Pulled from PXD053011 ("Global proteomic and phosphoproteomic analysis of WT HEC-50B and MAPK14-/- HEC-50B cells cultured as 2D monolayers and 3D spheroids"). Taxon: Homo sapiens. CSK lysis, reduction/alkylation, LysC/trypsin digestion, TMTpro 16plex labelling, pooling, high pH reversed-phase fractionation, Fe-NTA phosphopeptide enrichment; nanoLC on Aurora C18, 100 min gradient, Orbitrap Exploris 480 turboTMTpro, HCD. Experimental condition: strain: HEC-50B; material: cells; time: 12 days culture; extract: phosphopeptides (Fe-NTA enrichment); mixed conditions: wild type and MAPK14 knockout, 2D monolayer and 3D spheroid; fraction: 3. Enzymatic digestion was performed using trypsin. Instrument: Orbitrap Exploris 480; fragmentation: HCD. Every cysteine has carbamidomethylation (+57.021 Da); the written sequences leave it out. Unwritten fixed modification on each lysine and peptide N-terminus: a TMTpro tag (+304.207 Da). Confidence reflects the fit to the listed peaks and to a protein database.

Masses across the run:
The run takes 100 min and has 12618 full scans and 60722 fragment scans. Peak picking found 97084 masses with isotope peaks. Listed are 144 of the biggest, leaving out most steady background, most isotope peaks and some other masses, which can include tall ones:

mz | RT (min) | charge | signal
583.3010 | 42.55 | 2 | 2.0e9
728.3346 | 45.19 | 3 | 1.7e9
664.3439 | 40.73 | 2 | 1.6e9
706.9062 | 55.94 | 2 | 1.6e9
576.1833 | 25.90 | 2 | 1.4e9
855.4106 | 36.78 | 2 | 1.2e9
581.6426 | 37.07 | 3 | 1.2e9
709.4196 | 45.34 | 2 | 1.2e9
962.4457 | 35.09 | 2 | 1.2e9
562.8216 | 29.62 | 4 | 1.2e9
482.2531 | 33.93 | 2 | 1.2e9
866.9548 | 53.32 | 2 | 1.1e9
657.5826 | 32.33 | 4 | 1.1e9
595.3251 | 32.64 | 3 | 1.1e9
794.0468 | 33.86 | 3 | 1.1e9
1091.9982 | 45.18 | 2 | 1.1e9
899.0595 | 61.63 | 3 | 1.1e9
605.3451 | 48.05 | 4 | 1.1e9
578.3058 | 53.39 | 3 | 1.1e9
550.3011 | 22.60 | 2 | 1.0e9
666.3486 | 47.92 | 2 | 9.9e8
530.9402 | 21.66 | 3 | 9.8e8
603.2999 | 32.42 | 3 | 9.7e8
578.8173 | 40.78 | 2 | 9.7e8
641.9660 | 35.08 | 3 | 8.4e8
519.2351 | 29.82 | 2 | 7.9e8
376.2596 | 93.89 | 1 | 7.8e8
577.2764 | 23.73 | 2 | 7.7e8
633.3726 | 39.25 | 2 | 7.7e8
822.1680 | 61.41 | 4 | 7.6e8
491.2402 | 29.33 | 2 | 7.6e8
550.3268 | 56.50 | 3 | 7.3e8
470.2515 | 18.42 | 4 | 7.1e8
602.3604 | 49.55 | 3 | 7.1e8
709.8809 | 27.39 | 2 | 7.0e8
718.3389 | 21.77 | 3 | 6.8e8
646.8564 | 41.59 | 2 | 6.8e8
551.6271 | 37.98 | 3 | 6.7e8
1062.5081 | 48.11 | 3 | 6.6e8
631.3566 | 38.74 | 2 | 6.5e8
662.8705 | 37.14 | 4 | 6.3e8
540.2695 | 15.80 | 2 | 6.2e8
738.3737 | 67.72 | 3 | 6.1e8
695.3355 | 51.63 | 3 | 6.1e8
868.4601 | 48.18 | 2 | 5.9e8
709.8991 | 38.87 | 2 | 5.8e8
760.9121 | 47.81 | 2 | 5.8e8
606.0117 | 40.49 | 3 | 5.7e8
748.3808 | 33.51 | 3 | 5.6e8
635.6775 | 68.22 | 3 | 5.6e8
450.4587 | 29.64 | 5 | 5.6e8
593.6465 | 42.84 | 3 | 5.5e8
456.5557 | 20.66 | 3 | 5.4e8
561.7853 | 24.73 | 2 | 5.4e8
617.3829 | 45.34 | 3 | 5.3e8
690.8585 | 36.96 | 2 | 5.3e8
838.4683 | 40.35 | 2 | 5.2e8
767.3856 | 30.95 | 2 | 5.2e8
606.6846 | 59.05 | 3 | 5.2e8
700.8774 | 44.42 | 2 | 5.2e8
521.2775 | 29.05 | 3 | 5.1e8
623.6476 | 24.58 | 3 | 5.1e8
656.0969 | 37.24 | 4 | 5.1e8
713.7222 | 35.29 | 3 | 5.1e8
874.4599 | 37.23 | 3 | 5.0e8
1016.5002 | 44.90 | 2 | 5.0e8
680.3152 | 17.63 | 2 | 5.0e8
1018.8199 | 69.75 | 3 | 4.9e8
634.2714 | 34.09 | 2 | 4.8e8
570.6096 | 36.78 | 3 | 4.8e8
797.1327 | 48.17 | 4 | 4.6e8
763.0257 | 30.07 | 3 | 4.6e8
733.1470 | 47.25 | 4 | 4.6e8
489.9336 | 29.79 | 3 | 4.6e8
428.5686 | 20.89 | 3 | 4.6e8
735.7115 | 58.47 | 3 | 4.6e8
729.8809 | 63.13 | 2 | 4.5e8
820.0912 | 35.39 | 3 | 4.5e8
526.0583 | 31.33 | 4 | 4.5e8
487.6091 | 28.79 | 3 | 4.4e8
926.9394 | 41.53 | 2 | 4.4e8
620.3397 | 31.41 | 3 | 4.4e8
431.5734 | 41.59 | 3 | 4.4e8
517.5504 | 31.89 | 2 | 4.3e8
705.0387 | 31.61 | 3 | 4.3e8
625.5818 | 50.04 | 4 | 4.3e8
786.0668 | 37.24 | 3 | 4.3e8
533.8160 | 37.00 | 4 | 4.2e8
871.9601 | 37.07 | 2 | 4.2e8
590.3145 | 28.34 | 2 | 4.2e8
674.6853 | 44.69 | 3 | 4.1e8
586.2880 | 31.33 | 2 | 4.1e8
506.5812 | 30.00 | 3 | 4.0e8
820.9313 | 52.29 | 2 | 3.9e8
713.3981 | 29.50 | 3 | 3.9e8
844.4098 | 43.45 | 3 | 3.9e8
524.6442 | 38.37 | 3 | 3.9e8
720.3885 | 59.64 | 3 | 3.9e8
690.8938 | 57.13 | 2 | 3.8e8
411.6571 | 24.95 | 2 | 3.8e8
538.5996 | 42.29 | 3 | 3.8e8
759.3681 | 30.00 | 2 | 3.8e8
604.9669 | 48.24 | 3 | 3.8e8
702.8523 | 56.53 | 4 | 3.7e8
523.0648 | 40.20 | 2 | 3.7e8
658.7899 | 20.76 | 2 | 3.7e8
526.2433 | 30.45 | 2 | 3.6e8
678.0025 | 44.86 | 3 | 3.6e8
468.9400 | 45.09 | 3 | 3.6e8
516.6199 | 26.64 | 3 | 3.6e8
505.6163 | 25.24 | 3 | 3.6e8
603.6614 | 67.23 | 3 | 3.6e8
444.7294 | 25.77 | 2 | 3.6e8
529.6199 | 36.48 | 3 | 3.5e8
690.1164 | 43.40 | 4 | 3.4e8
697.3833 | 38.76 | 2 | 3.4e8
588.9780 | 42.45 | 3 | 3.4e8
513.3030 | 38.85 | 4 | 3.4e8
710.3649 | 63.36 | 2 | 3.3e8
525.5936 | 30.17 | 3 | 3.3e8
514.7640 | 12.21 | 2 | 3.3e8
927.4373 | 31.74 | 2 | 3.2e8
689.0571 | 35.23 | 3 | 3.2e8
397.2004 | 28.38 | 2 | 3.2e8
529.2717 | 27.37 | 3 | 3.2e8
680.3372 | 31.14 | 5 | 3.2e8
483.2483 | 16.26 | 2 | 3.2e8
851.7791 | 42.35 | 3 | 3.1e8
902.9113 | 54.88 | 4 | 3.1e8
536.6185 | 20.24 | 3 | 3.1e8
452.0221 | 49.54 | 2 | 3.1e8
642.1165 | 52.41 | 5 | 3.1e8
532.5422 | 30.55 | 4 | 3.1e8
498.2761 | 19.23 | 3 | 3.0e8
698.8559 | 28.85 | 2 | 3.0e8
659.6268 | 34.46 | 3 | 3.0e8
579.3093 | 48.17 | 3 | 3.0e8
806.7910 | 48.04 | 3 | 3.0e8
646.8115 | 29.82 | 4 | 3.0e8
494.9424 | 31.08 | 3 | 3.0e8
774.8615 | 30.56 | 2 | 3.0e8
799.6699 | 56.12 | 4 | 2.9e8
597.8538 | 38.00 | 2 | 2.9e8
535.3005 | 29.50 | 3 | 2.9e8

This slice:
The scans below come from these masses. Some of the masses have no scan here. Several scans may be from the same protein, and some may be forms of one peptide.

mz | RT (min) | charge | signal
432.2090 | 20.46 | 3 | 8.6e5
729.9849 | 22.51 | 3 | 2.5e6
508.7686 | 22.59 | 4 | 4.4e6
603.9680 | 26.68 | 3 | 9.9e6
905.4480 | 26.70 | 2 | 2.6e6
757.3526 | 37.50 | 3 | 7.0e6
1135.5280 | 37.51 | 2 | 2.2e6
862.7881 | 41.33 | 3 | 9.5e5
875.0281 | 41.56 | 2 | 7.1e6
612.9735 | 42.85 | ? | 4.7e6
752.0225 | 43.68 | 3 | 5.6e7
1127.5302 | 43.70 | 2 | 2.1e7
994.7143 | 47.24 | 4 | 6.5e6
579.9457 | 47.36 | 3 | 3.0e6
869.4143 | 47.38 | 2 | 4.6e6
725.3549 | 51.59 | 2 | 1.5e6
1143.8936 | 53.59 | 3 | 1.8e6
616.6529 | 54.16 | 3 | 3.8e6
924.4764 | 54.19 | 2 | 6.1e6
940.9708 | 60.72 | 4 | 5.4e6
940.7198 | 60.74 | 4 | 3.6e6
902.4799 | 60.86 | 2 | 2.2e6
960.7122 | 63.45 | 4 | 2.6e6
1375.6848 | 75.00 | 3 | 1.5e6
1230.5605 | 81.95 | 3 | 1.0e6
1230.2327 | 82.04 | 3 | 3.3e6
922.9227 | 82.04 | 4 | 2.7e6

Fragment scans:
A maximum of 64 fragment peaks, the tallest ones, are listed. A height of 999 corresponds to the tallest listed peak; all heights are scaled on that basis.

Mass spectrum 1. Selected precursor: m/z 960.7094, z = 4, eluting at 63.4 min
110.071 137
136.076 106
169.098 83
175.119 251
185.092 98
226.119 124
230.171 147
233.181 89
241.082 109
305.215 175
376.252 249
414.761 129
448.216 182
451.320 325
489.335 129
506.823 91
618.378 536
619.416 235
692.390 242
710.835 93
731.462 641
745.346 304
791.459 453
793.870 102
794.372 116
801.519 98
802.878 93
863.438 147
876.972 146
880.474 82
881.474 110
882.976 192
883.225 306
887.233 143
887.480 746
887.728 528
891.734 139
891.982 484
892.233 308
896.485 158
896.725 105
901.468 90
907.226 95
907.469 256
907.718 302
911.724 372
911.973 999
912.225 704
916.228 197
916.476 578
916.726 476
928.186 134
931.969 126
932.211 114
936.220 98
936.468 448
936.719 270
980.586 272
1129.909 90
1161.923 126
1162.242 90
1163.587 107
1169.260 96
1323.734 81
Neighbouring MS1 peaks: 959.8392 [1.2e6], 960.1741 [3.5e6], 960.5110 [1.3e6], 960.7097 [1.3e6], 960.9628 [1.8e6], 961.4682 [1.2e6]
Assigned peaks: y1 (175.119), y4 (448.216), y7 (745.346), b1 (376.252), b2 (489.335), b3 (618.378), b4 (731.462), y13-H3PO4++ (710.835), b16-H3PO4++ (980.586), precursor-H3PO4++++ (936.220), imm. H (110.071), intact tag (305.215)
Match: ALELPLAASSIPRPRT(ph)PS(ph)PESHRS(ph)PAEGSER 0.25 / ALELPLAAS(ph)SIPRPRTPS(ph)PESHRS(ph)PAEGSER 0.15 / ALELPLAASS(ph)IPRPRTPS(ph)PESHRS(ph)PAEGSER 0.10 / ALELPLAAS(ph)SIPRPRT(ph)PSPESHRS(ph)PAEGSER 0.05
The site of the modification is ambiguous.
Protein: Microtubule-associated protein 1S (MAP1S, Q66K74), if the peptide is right

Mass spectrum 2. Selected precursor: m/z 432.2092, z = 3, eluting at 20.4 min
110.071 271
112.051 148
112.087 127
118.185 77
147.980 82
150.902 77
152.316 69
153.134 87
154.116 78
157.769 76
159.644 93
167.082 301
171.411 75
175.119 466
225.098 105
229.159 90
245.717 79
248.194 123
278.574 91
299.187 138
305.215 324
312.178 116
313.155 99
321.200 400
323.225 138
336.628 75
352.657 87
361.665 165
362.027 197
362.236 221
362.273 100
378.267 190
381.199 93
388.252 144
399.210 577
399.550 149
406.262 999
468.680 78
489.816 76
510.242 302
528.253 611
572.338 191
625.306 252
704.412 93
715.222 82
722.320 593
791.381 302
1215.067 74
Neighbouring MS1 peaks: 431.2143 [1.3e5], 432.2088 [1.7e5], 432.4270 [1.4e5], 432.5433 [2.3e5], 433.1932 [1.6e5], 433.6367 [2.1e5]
Assigned peaks: y1 (175.119), y2 (312.178), y3 (399.210), y4 (528.253), y5 (625.306), y5++ (313.155), b1 (406.262), y3-H2O (381.199), y4-H2O (510.242), y7-H3PO4 (791.381), b3-H3PO4 (572.338), a1 (378.267), precursor-H3PO4+++ (399.550), internal SH (225.098), imm. H (110.071), imm. R-NH3 (112.087), intact tag (305.215)
Match: TPS(ph)PESHR 0.99
Protein: Microtubule-associated protein 1S (MAP1S, Q66K74)

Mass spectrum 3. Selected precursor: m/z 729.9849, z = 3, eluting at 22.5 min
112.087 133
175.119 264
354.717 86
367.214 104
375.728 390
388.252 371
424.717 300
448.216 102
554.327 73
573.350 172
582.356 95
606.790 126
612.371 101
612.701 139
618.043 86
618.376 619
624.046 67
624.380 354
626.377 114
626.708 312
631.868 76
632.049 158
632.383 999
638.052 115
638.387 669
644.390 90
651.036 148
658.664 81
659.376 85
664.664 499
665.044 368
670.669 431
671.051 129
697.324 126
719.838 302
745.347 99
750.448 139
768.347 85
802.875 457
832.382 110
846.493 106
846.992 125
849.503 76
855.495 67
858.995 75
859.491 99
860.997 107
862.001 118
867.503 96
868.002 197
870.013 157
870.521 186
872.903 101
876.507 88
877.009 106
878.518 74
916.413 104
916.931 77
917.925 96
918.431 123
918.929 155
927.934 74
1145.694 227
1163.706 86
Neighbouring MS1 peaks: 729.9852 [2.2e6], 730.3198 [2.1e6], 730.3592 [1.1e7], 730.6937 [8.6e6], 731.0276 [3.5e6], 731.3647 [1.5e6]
Assigned peaks: y1 (175.119), y4 (448.216), y7 (745.347), y8 (832.382), y11++ (606.790), y13++ (719.838), y15-H3PO4++ (802.875), precursor-H3PO4+++ (697.324), imm. R-NH3 (112.087)
Match: T(ph)PS(ph)PESHRSPAEGSER 0.90
Protein: Microtubule-associated protein 1S (MAP1S, Q66K74)

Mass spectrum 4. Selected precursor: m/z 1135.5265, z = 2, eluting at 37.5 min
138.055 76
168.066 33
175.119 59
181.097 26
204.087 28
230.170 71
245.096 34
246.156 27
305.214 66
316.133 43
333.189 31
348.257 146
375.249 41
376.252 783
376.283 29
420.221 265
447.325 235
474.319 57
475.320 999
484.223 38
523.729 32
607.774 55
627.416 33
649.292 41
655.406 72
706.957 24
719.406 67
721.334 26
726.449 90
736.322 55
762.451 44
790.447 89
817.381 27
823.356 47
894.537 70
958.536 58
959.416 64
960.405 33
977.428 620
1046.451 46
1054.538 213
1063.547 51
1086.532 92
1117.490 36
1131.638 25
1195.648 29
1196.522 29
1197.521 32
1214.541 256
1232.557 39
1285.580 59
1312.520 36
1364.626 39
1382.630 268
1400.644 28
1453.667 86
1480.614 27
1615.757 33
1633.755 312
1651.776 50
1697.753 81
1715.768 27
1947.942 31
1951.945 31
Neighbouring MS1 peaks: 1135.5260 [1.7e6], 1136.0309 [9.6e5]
Assigned peaks: y1 (175.119), y2 (246.156), y3 (333.189), y4 (420.221), y6 (649.292), y7 (736.322), y8 (823.356), y10 (977.428), y13 (1312.520), y15 (1480.614), b1 (376.252), b2 (475.320), b4 (719.406), b5 (790.447), b7 (958.536), y10-H2O (959.416), y10-NH3 (960.405), y11-H3PO4 (1046.451), y11-H3PO4++ (523.729), y12-H3PO4 (1117.490), y13-H3PO4 (1214.541), y13-H3PO4++ (607.774), y14-H3PO4 (1285.580), y15-H3PO4 (1382.630), y16-H3PO4 (1453.667), y18-H3PO4 (1697.753), b4-CH4SO (655.406), b5-CH4SO (726.449), b7-CH4SO (894.537), b10-H3PO4 (1195.648), a1 (348.257), a2 (447.325), a5 (762.451), precursor-H3PO4++ (1086.532), internal PM(ox) (245.096), internal PM(ox)A (316.133), internal PM(ox)APA (484.223), intact tag (305.214)
Match: AVPM(ox)APAPAS(ph)PGSSNDSSAR 0.99
Protein: Microtubule-associated protein 1S (MAP1S, Q66K74)

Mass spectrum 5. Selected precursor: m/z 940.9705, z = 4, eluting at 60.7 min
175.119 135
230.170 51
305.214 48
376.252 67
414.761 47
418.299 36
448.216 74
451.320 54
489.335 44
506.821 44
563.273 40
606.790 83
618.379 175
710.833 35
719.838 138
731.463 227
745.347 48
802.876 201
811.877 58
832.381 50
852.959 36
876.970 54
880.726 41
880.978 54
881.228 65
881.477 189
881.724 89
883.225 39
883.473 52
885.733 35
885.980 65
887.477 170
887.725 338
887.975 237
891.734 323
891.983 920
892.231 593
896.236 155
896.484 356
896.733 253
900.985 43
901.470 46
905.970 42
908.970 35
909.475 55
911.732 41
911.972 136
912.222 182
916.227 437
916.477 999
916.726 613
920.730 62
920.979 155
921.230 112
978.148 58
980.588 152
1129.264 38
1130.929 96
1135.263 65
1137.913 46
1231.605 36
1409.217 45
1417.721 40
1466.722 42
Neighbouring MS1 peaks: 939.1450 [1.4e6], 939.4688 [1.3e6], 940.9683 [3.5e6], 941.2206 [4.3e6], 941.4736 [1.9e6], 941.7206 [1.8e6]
Assigned peaks: y1 (175.119), y4 (448.216), y7 (745.347), y8 (832.381), y10++ (563.273), y11++ (606.790), y13++ (719.838), b1 (376.252), b2 (489.335), b3 (618.379), b4 (731.463), y13-H2O++ (710.833), y15-H3PO4++ (802.876), b16-H3PO4++ (980.588), precursor-H3PO4++++ (916.227), intact tag (305.214), precursor-H3PO4++++ iso1 (916.477), precursor-H3PO4++++ iso2 (916.726)
Match: ALELPLAASSIPRPRT(ph)PS(ph)PESHRSPAEGSER selected as M+1 0.45 / ALELPLAAS(ph)SIPRPRTPS(ph)PESHRSPAEGSER selected as M+1 0.15 / ALELPLAASS(ph)IPRPRTPS(ph)PESHRSPAEGSER selected as M+1 0.15 / ALELPLAAS(ph)SIPRPRT(ph)PSPESHRSPAEGSER selected as M+1 0.05
The site of the modification is ambiguous.
Protein: Microtubule-associated protein 1S (MAP1S, Q66K74), if the peptide is right

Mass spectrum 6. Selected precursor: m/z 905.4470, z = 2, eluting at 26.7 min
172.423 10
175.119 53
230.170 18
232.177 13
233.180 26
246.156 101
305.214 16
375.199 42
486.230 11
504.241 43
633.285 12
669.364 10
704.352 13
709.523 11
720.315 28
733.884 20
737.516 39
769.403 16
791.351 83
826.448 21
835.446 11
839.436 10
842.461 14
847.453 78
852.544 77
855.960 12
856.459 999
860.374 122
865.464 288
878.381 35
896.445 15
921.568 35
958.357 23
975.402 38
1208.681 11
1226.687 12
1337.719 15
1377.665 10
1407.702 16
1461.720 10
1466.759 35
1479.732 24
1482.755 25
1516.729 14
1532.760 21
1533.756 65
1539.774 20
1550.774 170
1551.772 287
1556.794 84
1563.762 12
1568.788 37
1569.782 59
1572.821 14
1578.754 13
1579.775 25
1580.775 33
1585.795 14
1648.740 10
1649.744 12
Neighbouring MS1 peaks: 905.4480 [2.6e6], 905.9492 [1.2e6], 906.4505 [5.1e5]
Assigned peaks: y1 (175.119), y2 (246.156), y3 (375.199), y4 (504.241), y5 (633.285), y6 (720.315), y7 (791.351), y8 (958.357), b1 (737.516), b2 (852.544), y4-H2O (486.230), y8-H3PO4 (860.374), y9-H3PO4 (975.402), b3-H3PO4 (921.568), b6-H3PO4 (1208.681), b7-H3PO4 (1337.719), b7-H3PO4++ (669.364), b8-H3PO4 (1466.759), b8-H3PO4++ (733.884), b9-H3PO4++ (769.403), a1 (709.523), precursor-H3PO4++ (856.459), precursor-H2O++ (896.445), intact tag (305.214)
Match: KDS(ph)ASEEEAR 0.99
Protein: Cell growth-regulating nucleolar protein (LYAR, Q9NX58)

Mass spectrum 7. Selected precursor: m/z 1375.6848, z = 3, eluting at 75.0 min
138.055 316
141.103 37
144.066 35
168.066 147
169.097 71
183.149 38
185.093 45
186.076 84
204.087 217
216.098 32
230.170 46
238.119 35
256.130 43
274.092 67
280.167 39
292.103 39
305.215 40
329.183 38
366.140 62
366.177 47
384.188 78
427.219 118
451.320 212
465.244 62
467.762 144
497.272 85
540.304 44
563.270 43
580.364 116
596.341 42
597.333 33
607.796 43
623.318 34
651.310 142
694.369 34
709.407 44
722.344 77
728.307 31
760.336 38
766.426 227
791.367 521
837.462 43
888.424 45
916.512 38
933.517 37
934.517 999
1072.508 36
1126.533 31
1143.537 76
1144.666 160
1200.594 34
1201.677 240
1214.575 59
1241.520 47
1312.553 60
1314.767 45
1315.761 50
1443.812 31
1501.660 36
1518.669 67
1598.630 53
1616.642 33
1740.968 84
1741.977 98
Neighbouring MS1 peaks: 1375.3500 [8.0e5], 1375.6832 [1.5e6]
Assigned peaks: y1 (451.320), y2 (580.364), y3 (709.407), y4 (766.426), y5 (837.462), y6 (934.517), y6++ (467.762), y9 (1201.677), y10 (1314.767), y11 (1443.812), y14 (1740.968), b1 (465.244), b3 (651.310), b4 (722.344), b9 (1241.520), b10 (1312.553), b13 (1616.642), y6-H2O (916.512), b5-H3PO4 (791.367), b6-H3PO4 (888.424), b8-H3PO4 (1072.508), b9-H3PO4 (1143.537), b10-H3PO4 (1214.575), b13-H3PO4 (1518.669), b13-H2O (1598.630), a3 (623.318), internal PA-CO (141.103), internal PA (169.097), internal PS (185.093), internal SQ (216.098), internal PSA-H2O (238.119), internal PSA (256.130), internal SQL (329.183), internal PASQ (384.188), internal PSLE (427.219), internal PASQL (497.272), internal PSLEL (540.304), internal PASQLV (596.341), intact tag (305.215), y10 iso1 (1315.761), y14 iso1 (1741.977)
Match: CGEAS(ph)PPSAACGSPASQLVATPSLELGPIPAGEEK selected as M+1 0.98
Protein: Microtubule-associated protein 1S (MAP1S, Q66K74)

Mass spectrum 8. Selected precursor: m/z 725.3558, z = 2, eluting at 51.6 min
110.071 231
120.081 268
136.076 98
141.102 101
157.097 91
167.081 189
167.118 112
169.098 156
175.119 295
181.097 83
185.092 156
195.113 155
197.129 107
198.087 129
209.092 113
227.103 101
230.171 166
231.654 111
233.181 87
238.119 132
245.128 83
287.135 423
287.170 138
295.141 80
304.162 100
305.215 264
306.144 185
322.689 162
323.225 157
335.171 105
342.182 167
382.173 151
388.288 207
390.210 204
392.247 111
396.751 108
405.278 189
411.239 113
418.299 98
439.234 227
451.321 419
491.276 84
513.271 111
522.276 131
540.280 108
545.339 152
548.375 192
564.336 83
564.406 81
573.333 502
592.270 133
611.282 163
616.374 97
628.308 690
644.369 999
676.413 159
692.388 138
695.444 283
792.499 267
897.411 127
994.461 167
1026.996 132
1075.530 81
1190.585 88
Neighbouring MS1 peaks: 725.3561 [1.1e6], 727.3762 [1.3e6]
Assigned peaks: no ion series assigned
Match: none found

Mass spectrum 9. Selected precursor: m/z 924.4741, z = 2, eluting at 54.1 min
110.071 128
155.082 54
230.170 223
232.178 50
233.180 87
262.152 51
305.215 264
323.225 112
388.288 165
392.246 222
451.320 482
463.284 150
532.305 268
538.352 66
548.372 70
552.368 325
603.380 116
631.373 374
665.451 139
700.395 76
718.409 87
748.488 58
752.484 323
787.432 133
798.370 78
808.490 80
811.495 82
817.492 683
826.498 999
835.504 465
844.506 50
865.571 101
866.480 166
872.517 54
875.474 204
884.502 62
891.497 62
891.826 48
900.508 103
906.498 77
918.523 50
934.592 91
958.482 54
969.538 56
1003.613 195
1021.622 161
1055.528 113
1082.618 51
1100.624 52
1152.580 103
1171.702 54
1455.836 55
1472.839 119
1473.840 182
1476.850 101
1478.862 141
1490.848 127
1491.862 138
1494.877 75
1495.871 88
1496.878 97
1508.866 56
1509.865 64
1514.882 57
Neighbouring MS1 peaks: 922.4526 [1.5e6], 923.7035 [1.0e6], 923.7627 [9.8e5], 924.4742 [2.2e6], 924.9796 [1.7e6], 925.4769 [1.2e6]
Assigned peaks: y1 (451.320), y2 (552.368), y3 (665.451), y4 (752.484), y5 (865.571), b1 (392.246), b2 (463.284), y6-H3PO4 (934.592), y7-H3PO4 (1021.622), b3-H3PO4 (532.305), b4-H3PO4 (631.373), b5-H3PO4 (718.409), b5-H2O (798.370), intact tag (305.215)
Match: SAS(ph)VSS(ph)ISLTK 0.95
Protein: Son of sevenless homolog 1 (SOS1, Q07889)

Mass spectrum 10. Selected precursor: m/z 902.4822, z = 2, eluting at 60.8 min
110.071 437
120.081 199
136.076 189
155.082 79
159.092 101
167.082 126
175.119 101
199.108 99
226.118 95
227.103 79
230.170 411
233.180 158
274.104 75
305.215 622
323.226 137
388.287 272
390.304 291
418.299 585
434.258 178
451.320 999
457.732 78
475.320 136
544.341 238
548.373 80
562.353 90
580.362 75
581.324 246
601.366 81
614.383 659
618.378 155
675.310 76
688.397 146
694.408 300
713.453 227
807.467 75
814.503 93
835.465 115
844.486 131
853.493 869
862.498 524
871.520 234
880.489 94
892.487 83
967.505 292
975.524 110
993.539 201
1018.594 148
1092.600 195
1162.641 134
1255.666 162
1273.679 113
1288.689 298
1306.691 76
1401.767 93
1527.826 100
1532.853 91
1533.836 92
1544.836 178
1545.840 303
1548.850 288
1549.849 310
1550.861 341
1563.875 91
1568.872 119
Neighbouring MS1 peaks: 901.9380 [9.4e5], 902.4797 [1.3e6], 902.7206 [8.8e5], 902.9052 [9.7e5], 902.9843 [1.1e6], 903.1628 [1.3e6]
Assigned peaks: y1 (451.320), y2 (614.383), y3 (713.453), y4 (814.503), y5 (871.520), y6 (1018.594), y8 (1162.641), b1 (418.299), b2 (475.320), y10-H3PO4 (1288.689), b3-H3PO4 (544.341), b4-H3PO4 (601.366), b5-H3PO4 (688.397), b6-H3PO4 (835.465), b7-H3PO4 (892.487), b8-H3PO4 (993.539), b9-H3PO4 (1092.600), b10-H3PO4 (1255.666), a1 (390.304), precursor-H3PO4++ (853.493), imm. F (120.081), imm. Y (136.076), intact tag (305.215)
Match: IGS(ph)GSFGTVYK 0.65 / IGSGS(ph)FGTVYK 0.35
The site of the modification is ambiguous.
Protein: RAF proto-oncogene serine/threonine-protein kinase (RAF1, P04049) (or a close relative)

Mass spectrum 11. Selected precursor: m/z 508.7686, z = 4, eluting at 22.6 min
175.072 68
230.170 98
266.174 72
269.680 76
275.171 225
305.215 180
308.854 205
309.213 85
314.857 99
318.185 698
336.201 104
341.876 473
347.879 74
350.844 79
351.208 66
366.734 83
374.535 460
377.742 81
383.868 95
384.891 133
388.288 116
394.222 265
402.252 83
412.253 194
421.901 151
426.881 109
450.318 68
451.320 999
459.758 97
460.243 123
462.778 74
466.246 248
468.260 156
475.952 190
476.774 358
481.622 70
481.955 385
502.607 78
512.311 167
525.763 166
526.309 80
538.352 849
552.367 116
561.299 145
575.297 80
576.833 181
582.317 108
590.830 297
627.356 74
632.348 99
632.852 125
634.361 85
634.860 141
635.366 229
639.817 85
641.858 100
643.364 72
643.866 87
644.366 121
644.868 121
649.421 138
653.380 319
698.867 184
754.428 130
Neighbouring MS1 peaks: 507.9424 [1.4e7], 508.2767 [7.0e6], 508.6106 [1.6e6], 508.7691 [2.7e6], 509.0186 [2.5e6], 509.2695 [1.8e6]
Assigned peaks: y1 (451.320), y2 (538.352), y2++ (269.680), y3 (653.380), y4 (754.428), b2++ (309.213), b3++ (377.742), b5++ (525.763), b5+++ (350.844), b6++ (575.297), b6+++ (383.868), b7++ (639.817), b7+++ (426.881), y3-H2O (635.366), y3-H2O++ (318.185), b4-H3PO4++ (412.253), b5-H3PO4++ (476.774), b6-H3PO4++ (526.309), b7-H3PO4++ (590.830), b9-H3PO4++ (698.867), intact tag (305.215)
Match: RRHS(ph)EVETDSK 0.99
Protein: Cell growth-regulating nucleolar protein (LYAR, Q9NX58)

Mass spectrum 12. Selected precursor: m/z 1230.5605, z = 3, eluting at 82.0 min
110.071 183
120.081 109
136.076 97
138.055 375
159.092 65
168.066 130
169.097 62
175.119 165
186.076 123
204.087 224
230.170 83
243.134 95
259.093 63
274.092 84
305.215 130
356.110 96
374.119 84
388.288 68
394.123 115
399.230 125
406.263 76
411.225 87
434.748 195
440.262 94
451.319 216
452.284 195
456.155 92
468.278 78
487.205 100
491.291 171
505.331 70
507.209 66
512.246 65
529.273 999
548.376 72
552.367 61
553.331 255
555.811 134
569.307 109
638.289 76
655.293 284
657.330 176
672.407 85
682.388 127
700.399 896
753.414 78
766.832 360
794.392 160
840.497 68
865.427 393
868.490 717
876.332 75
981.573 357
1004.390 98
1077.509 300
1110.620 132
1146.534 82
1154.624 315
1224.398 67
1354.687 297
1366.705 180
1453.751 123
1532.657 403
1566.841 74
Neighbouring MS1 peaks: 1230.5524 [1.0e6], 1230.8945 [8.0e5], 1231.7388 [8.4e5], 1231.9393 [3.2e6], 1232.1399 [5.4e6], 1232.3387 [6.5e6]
Assigned peaks: y1 (175.119), y5 (529.273), y6 (657.330), y7 (794.392), y8 (865.427), y10 (1077.509), b1 (452.284), b2 (553.331), b3 (700.399), b5 (868.490), b6 (981.573), b7 (1110.620), b9 (1354.687), b10 (1453.751), b11 (1566.841), y5-NH3 (512.246), y11-H3PO4 (1146.534), y12-H3PO4++ (638.289), y14-H3PO4 (1532.657), y14-H3PO4++ (766.832), b3-H2O (682.388), a3 (672.407), a5 (840.497), internal PA (169.097), internal LE (243.134), internal EE (259.093), internal EED-H2O (356.110), internal EED (374.119), internal YDD (394.123), internal PALE (411.225), internal LEED (487.205), internal IYDD (507.209), internal PALEED (655.293), imm. H (110.071), imm. F (120.081), imm. Y (136.076), intact tag (305.215)
Match: FTFPALEEDVIYDDVPCES(ph)PDAHQPGAER selected as M+1 0.99
Protein: Rho guanine nucleotide exchange factor 10-like protein (ARHGEF10L, Q9HCE6)

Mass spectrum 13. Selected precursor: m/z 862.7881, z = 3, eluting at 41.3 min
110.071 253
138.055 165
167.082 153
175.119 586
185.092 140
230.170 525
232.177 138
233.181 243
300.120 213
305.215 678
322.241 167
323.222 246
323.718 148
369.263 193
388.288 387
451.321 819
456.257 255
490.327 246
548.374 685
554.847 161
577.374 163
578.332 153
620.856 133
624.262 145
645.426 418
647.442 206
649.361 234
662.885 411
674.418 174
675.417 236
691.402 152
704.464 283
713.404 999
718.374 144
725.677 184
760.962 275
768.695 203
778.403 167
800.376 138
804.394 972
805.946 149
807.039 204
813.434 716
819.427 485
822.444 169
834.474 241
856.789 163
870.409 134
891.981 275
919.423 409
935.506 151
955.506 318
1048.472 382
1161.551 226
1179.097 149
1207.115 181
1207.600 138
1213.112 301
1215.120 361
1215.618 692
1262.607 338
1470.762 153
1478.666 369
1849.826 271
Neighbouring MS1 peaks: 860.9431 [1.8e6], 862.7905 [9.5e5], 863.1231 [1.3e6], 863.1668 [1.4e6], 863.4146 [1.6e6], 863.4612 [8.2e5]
Assigned peaks: y1 (175.119), y8 (804.394), y9 (919.423), y10 (1048.472), y11 (1161.551), y12 (1262.607), y14 (1478.666), y17 (1849.826), b1++ (369.263), b3++ (490.327), b4++ (554.847), b6++ (662.885), b7++ (713.404), b9++ (834.474), b10++ (891.981), b11++ (935.506), precursor-H2O+++ (856.789), intact tag (305.215)
Match: KIEESETIEDSSNQAAAR 0.99
Protein: Oxidation resistance protein 1 (OXR1, Q8N573)

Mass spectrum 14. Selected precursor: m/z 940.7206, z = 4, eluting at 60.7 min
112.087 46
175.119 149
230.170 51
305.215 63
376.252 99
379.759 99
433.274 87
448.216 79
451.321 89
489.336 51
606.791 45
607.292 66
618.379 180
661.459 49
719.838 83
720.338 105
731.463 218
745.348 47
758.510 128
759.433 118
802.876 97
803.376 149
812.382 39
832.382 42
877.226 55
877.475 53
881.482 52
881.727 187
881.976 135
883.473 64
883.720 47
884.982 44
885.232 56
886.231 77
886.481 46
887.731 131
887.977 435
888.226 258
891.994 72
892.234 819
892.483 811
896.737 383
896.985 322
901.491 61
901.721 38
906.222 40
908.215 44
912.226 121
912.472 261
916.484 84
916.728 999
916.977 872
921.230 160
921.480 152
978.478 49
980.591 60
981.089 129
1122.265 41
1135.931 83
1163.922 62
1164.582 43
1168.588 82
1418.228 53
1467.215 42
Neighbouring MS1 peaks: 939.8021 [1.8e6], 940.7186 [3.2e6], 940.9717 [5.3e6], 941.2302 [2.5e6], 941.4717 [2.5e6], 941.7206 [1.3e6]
Assigned peaks: y1 (175.119), y4 (448.216), y7 (745.348), y8 (832.382), y11++ (606.791), y13++ (719.838), b1 (376.252), b2 (489.336), b3 (618.379), b4 (731.463), y15-H3PO4++ (802.876), b16-H3PO4++ (980.591), imm. R-NH3 (112.087), intact tag (305.215), y11++ iso1 (607.292), y13++ iso1 (720.338), y15-H3PO4++ iso1 (803.376), b16-H3PO4++ iso1 (981.089)
Match: ALELPLAASSIPRPRT(ph)PS(ph)PESHRSPAEGSER 0.45 / ALELPLAAS(ph)SIPRPRTPS(ph)PESHRSPAEGSER 0.25 / ALELPLAASS(ph)IPRPRTPS(ph)PESHRSPAEGSER 0.15
The site of the modification is ambiguous.
Protein: Microtubule-associated protein 1S (MAP1S, Q66K74)

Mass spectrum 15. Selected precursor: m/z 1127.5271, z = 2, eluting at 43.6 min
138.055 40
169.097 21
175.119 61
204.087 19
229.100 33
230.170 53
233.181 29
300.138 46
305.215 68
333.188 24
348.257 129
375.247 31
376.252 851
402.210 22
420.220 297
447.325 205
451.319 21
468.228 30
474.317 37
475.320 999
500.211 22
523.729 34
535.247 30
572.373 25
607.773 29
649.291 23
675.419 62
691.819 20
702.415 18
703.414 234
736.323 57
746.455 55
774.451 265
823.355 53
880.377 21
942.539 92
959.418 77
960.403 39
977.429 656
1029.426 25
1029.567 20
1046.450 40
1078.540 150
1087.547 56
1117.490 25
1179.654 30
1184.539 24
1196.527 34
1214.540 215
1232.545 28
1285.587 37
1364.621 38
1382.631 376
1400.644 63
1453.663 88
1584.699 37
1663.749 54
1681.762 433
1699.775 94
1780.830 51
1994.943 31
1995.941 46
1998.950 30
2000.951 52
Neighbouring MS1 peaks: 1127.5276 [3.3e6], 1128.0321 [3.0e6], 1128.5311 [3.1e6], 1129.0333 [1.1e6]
Relative to scan 4, this peptide measures about 16.00 Da lighter. The peaks in common include scan 4's b2, y1, y3, y4, y6, y7, y8 and y10. Shifted by that mass: that scan's b4 to 703.414, b5 to 774.451, b7 to 942.539.
Assigned peaks: y1 (175.119), y3 (333.188), y4 (420.220), y5 (535.247), y6 (649.291), y7 (736.323), y8 (823.355), y9 (880.377), y10 (977.429), b1 (376.252), b2 (475.320), b3 (572.373), b4 (703.414), b5 (774.451), b7 (942.539), y4-H2O (402.210), y10-H2O (959.418), y10-NH3 (960.403), y11-H3PO4 (1046.450), y11-H3PO4++ (523.729), y12-H3PO4 (1117.490), y13-H3PO4 (1214.540), y13-H3PO4++ (607.773), y14-H3PO4 (1285.587), y15-H3PO4 (1382.631), y15-H3PO4++ (691.819), y16-H3PO4 (1453.663), y17-H3PO4 (1584.699), y18-H3PO4 (1681.762), y19-H3PO4 (1780.830), b10-H3PO4 (1179.654), a1 (348.257), a2 (447.325), a4 (675.419), a5 (746.455), precursor-H3PO4++ (1078.540), internal AP (169.097), internal PM (229.100), internal PMA (300.138), internal PMAPA (468.228), intact tag (305.215)
Match: AVPMAPAPAS(ph)PGSSNDSSAR 0.99
Protein: Microtubule-associated protein 1S (MAP1S, Q66K74)

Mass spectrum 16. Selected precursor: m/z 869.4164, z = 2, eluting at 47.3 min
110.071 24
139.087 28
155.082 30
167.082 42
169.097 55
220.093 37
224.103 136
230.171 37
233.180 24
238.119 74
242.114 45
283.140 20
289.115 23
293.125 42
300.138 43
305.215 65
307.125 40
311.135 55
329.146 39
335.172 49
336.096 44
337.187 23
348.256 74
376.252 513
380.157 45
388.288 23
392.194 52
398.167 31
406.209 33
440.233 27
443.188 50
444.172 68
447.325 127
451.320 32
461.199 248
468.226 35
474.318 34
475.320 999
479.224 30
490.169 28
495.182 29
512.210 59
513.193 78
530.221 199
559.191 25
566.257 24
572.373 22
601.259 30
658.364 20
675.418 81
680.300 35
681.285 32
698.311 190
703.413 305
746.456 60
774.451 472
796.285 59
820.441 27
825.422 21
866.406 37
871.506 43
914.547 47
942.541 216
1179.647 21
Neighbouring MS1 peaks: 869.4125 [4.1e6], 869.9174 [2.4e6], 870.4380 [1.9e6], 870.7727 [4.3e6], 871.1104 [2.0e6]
Compared with scan 15, this peptide measures about 516.22 Da lighter. Recurring here: that scan's b1, b2, b3, b4, b5 and b7. Moved by the same mass: scan 15's y8 to 307.125 (y3 here), y10 to 461.199 (y5 here).
Assigned peaks: y2 (220.093), y3 (307.125), y5 (461.199), y8 (796.285), b1 (376.252), b2 (475.320), b3 (572.373), b4 (703.413), b5 (774.451), b6 (871.506), b7 (942.541), y3-H2O (289.115), y5-H2O (443.188), y5-NH3 (444.172), y6-H3PO4 (530.221), y7-H3PO4 (601.259), y8-H3PO4 (698.311), y10-H3PO4 (866.406), b10-H3PO4 (1179.647), a1 (348.256), a2 (447.325), a4 (675.418), a5 (746.456), a7 (914.547), internal PG (155.082), internal AP (169.097), internal PGS-H2O (224.103), internal PGS (242.114), internal PMA (300.138), internal PGSS (329.146), internal PAS(ph) (336.096), internal APAP (337.187), internal PMAPA (468.226), internal PAS(ph)PG (490.169), intact tag (305.215)
Match: AVPMAPAPAS(ph)PGSSN 0.99
Protein: Microtubule-associated protein 1S (MAP1S, Q66K74)

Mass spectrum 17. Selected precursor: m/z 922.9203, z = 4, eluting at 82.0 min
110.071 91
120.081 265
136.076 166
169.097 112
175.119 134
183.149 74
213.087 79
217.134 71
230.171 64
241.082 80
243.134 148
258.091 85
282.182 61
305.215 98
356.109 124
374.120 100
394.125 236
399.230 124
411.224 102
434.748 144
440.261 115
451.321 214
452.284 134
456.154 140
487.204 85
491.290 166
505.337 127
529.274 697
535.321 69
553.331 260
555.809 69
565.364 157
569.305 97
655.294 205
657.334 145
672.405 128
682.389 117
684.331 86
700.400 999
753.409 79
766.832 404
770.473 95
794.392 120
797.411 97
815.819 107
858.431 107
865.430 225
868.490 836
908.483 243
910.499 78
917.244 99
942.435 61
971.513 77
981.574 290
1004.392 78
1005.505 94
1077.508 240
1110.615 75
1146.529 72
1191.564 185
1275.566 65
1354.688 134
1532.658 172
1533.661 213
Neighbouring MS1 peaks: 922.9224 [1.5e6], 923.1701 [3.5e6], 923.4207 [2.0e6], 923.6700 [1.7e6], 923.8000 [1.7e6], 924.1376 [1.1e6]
Assigned peaks: y1 (175.119), y5 (529.274), y6 (657.334), y7 (794.392), y8 (865.430), y10 (1077.508), y14++ (815.819), b1 (452.284), b2 (553.331), b3 (700.400), b5 (868.490), b6 (981.574), b7 (1110.615), b9 (1354.688), y11-H3PO4 (1146.529), y12-H3PO4 (1275.566), y14-H3PO4 (1532.658), y14-H3PO4++ (766.832), b2-H2O (535.321), b3-H2O (682.389), a3 (672.405), internal PA (169.097), internal PD (213.087), internal LE (243.134), internal PC (258.091), internal PAL (282.182), internal EED-H2O (356.109), internal EED (374.120), internal YDD (394.125), internal PALE (411.224), internal LEED (487.204), internal PALEED (655.294), imm. H (110.071), imm. F (120.081), imm. Y (136.076), intact tag (305.215), y14-H3PO4 iso1 (1533.661)
Match: FTFPALEEDVIYDDVPCES(ph)PDAHQPGAER 0.99
Protein: Rho guanine nucleotide exchange factor 10-like protein (ARHGEF10L, Q9HCE6)

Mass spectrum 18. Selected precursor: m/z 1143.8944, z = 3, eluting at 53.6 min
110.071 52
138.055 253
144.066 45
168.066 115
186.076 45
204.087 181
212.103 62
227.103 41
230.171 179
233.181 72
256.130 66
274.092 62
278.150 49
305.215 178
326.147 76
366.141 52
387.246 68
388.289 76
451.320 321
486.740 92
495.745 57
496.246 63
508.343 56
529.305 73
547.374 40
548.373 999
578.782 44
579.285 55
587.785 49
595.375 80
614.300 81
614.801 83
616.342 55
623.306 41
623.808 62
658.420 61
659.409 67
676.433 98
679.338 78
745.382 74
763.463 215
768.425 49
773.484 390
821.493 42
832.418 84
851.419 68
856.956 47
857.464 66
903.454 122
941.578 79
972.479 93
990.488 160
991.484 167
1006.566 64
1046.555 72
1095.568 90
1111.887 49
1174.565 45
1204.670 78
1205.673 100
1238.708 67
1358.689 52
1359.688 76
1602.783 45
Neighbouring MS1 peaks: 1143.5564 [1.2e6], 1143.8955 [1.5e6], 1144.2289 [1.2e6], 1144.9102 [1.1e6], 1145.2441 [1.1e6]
Assigned peaks: y1 (451.320), y2 (548.373), y3 (676.433), y4 (763.463), y6 (1006.566), y8 (1204.670), b2 (529.305), b3 (616.342), b4 (745.382), b5 (832.418), b6 (903.454), b7 (990.488), b7++ (495.745), b9 (1174.565), b9++ (587.785), b10++ (623.306), b11 (1358.689), y3-H2O (658.420), y3-NH3 (659.409), b7-H2O (972.479), b7-H2O++ (486.740), b9-H2O++ (578.782), b10-H2O++ (614.300), internal PN (212.103), internal ASP (256.130), internal PNN (326.147), imm. H (110.071), intact tag (305.215), b7++ iso1 (496.246), b9-H2O++ iso1 (579.285), b10-H2O++ iso1 (614.801), b10++ iso1 (623.808), b7 iso1 (991.484), y8 iso1 (1205.673), b11 iso1 (1359.688)
Match: SHSESASPSALSSSPNNLS(ph)PTGWSQPK selected as M+1 0.45 / SHSESASPSALSSS(ph)PNNLSPTGWSQPK selected as M+1 0.35 / SHSESASPSALSS(ph)SPNNLSPTGWSQPK selected as M+1 0.10 / SHSESASPSALS(ph)SSPNNLSPTGWSQPK selected as M+1 0.10
The site of the modification is ambiguous.
Protein: RAF proto-oncogene serine/threonine-protein kinase (RAF1, P04049)

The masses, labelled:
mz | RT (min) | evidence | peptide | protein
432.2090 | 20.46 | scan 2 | TPS(ph)PESHR | MAP1S
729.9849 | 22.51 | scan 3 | T(ph)PS(ph)PESHRSPAEGSER | MAP1S
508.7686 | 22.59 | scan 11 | RRHS(ph)EVETDSK | LYAR
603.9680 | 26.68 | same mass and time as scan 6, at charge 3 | KDS(ph)ASEEEAR | LYAR
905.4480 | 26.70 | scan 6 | KDS(ph)ASEEEAR | LYAR
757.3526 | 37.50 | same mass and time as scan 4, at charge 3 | AVPM(ox)APAPAS(ph)PGSSNDSSAR | MAP1S
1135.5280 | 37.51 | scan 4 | AVPM(ox)APAPAS(ph)PGSSNDSSAR | MAP1S
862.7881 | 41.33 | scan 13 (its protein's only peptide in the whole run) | KIEESETIEDSSNQAAAR | OXR1 (rests on one peptide)
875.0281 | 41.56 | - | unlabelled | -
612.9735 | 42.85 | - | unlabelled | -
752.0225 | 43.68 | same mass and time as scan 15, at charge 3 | AVPMAPAPAS(ph)PGSSNDSSAR | MAP1S
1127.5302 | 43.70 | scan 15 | AVPMAPAPAS(ph)PGSSNDSSAR | MAP1S
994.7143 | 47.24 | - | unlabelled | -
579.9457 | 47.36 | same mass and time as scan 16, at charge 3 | AVPMAPAPAS(ph)PGSSN | MAP1S
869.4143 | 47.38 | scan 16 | AVPMAPAPAS(ph)PGSSN | MAP1S
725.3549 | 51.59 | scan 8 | unlabelled | -
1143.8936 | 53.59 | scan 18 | SHSESASPSALSSSPNNLS(ph)PTGWSQPK selected as M+1 (site uncertain) | RAF1
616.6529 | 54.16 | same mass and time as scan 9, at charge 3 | SAS(ph)VSS(ph)ISLTK | SOS1
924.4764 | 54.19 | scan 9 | SAS(ph)VSS(ph)ISLTK | SOS1
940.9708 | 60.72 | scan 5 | ALELPLAASSIPRPRT(ph)PS(ph)PESHRSPAEGSER selected as M+1 (only a guess) | MAP1S, if the peptide is right
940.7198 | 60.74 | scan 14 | ALELPLAASSIPRPRT(ph)PS(ph)PESHRSPAEGSER (site uncertain) | MAP1S
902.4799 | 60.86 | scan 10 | IGS(ph)GSFGTVYK (site uncertain) | RAF1 (or a close relative)
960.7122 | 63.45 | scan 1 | ALELPLAASSIPRPRT(ph)PS(ph)PESHRS(ph)PAEGSER (only a guess) | MAP1S, if the peptide is right
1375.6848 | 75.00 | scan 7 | CGEAS(ph)PPSAACGSPASQLVATPSLELGPIPAGEEK selected as M+1 | MAP1S
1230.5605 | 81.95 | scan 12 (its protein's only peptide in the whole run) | FTFPALEEDVIYDDVPCES(ph)PDAHQPGAER selected as M+1 | ARHGEF10L (rests on one peptide)
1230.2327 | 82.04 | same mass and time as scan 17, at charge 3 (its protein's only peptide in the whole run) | FTFPALEEDVIYDDVPCES(ph)PDAHQPGAER | ARHGEF10L (rests on one peptide)
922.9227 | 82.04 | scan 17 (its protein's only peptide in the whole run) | FTFPALEEDVIYDDVPCES(ph)PDAHQPGAER | ARHGEF10L (rests on one peptide)

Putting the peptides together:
- Scans 2, 3, 4, 7, 14, 15 and 16: 6 peptides of Microtubule-associated protein 1S (MAP1S, Q66K74). These scans cover residues 588-653 and 750-769 of its 1059 residues. Scans 1 and 5 may belong here too.
- Scans 6 and 11: 2 peptides of Cell growth-regulating nucleolar protein (LYAR, Q9NX58). These scans cover residues 256-265 and 273-283 of its 379 residues.
- Scans 10 and 18: 2 peptides of RAF proto-oncogene serine/threonine-protein kinase (RAF1, P04049). These scans cover residues 283-309 and 355-365 of its 648 residues. 1 of the peptides could also come from a close relative.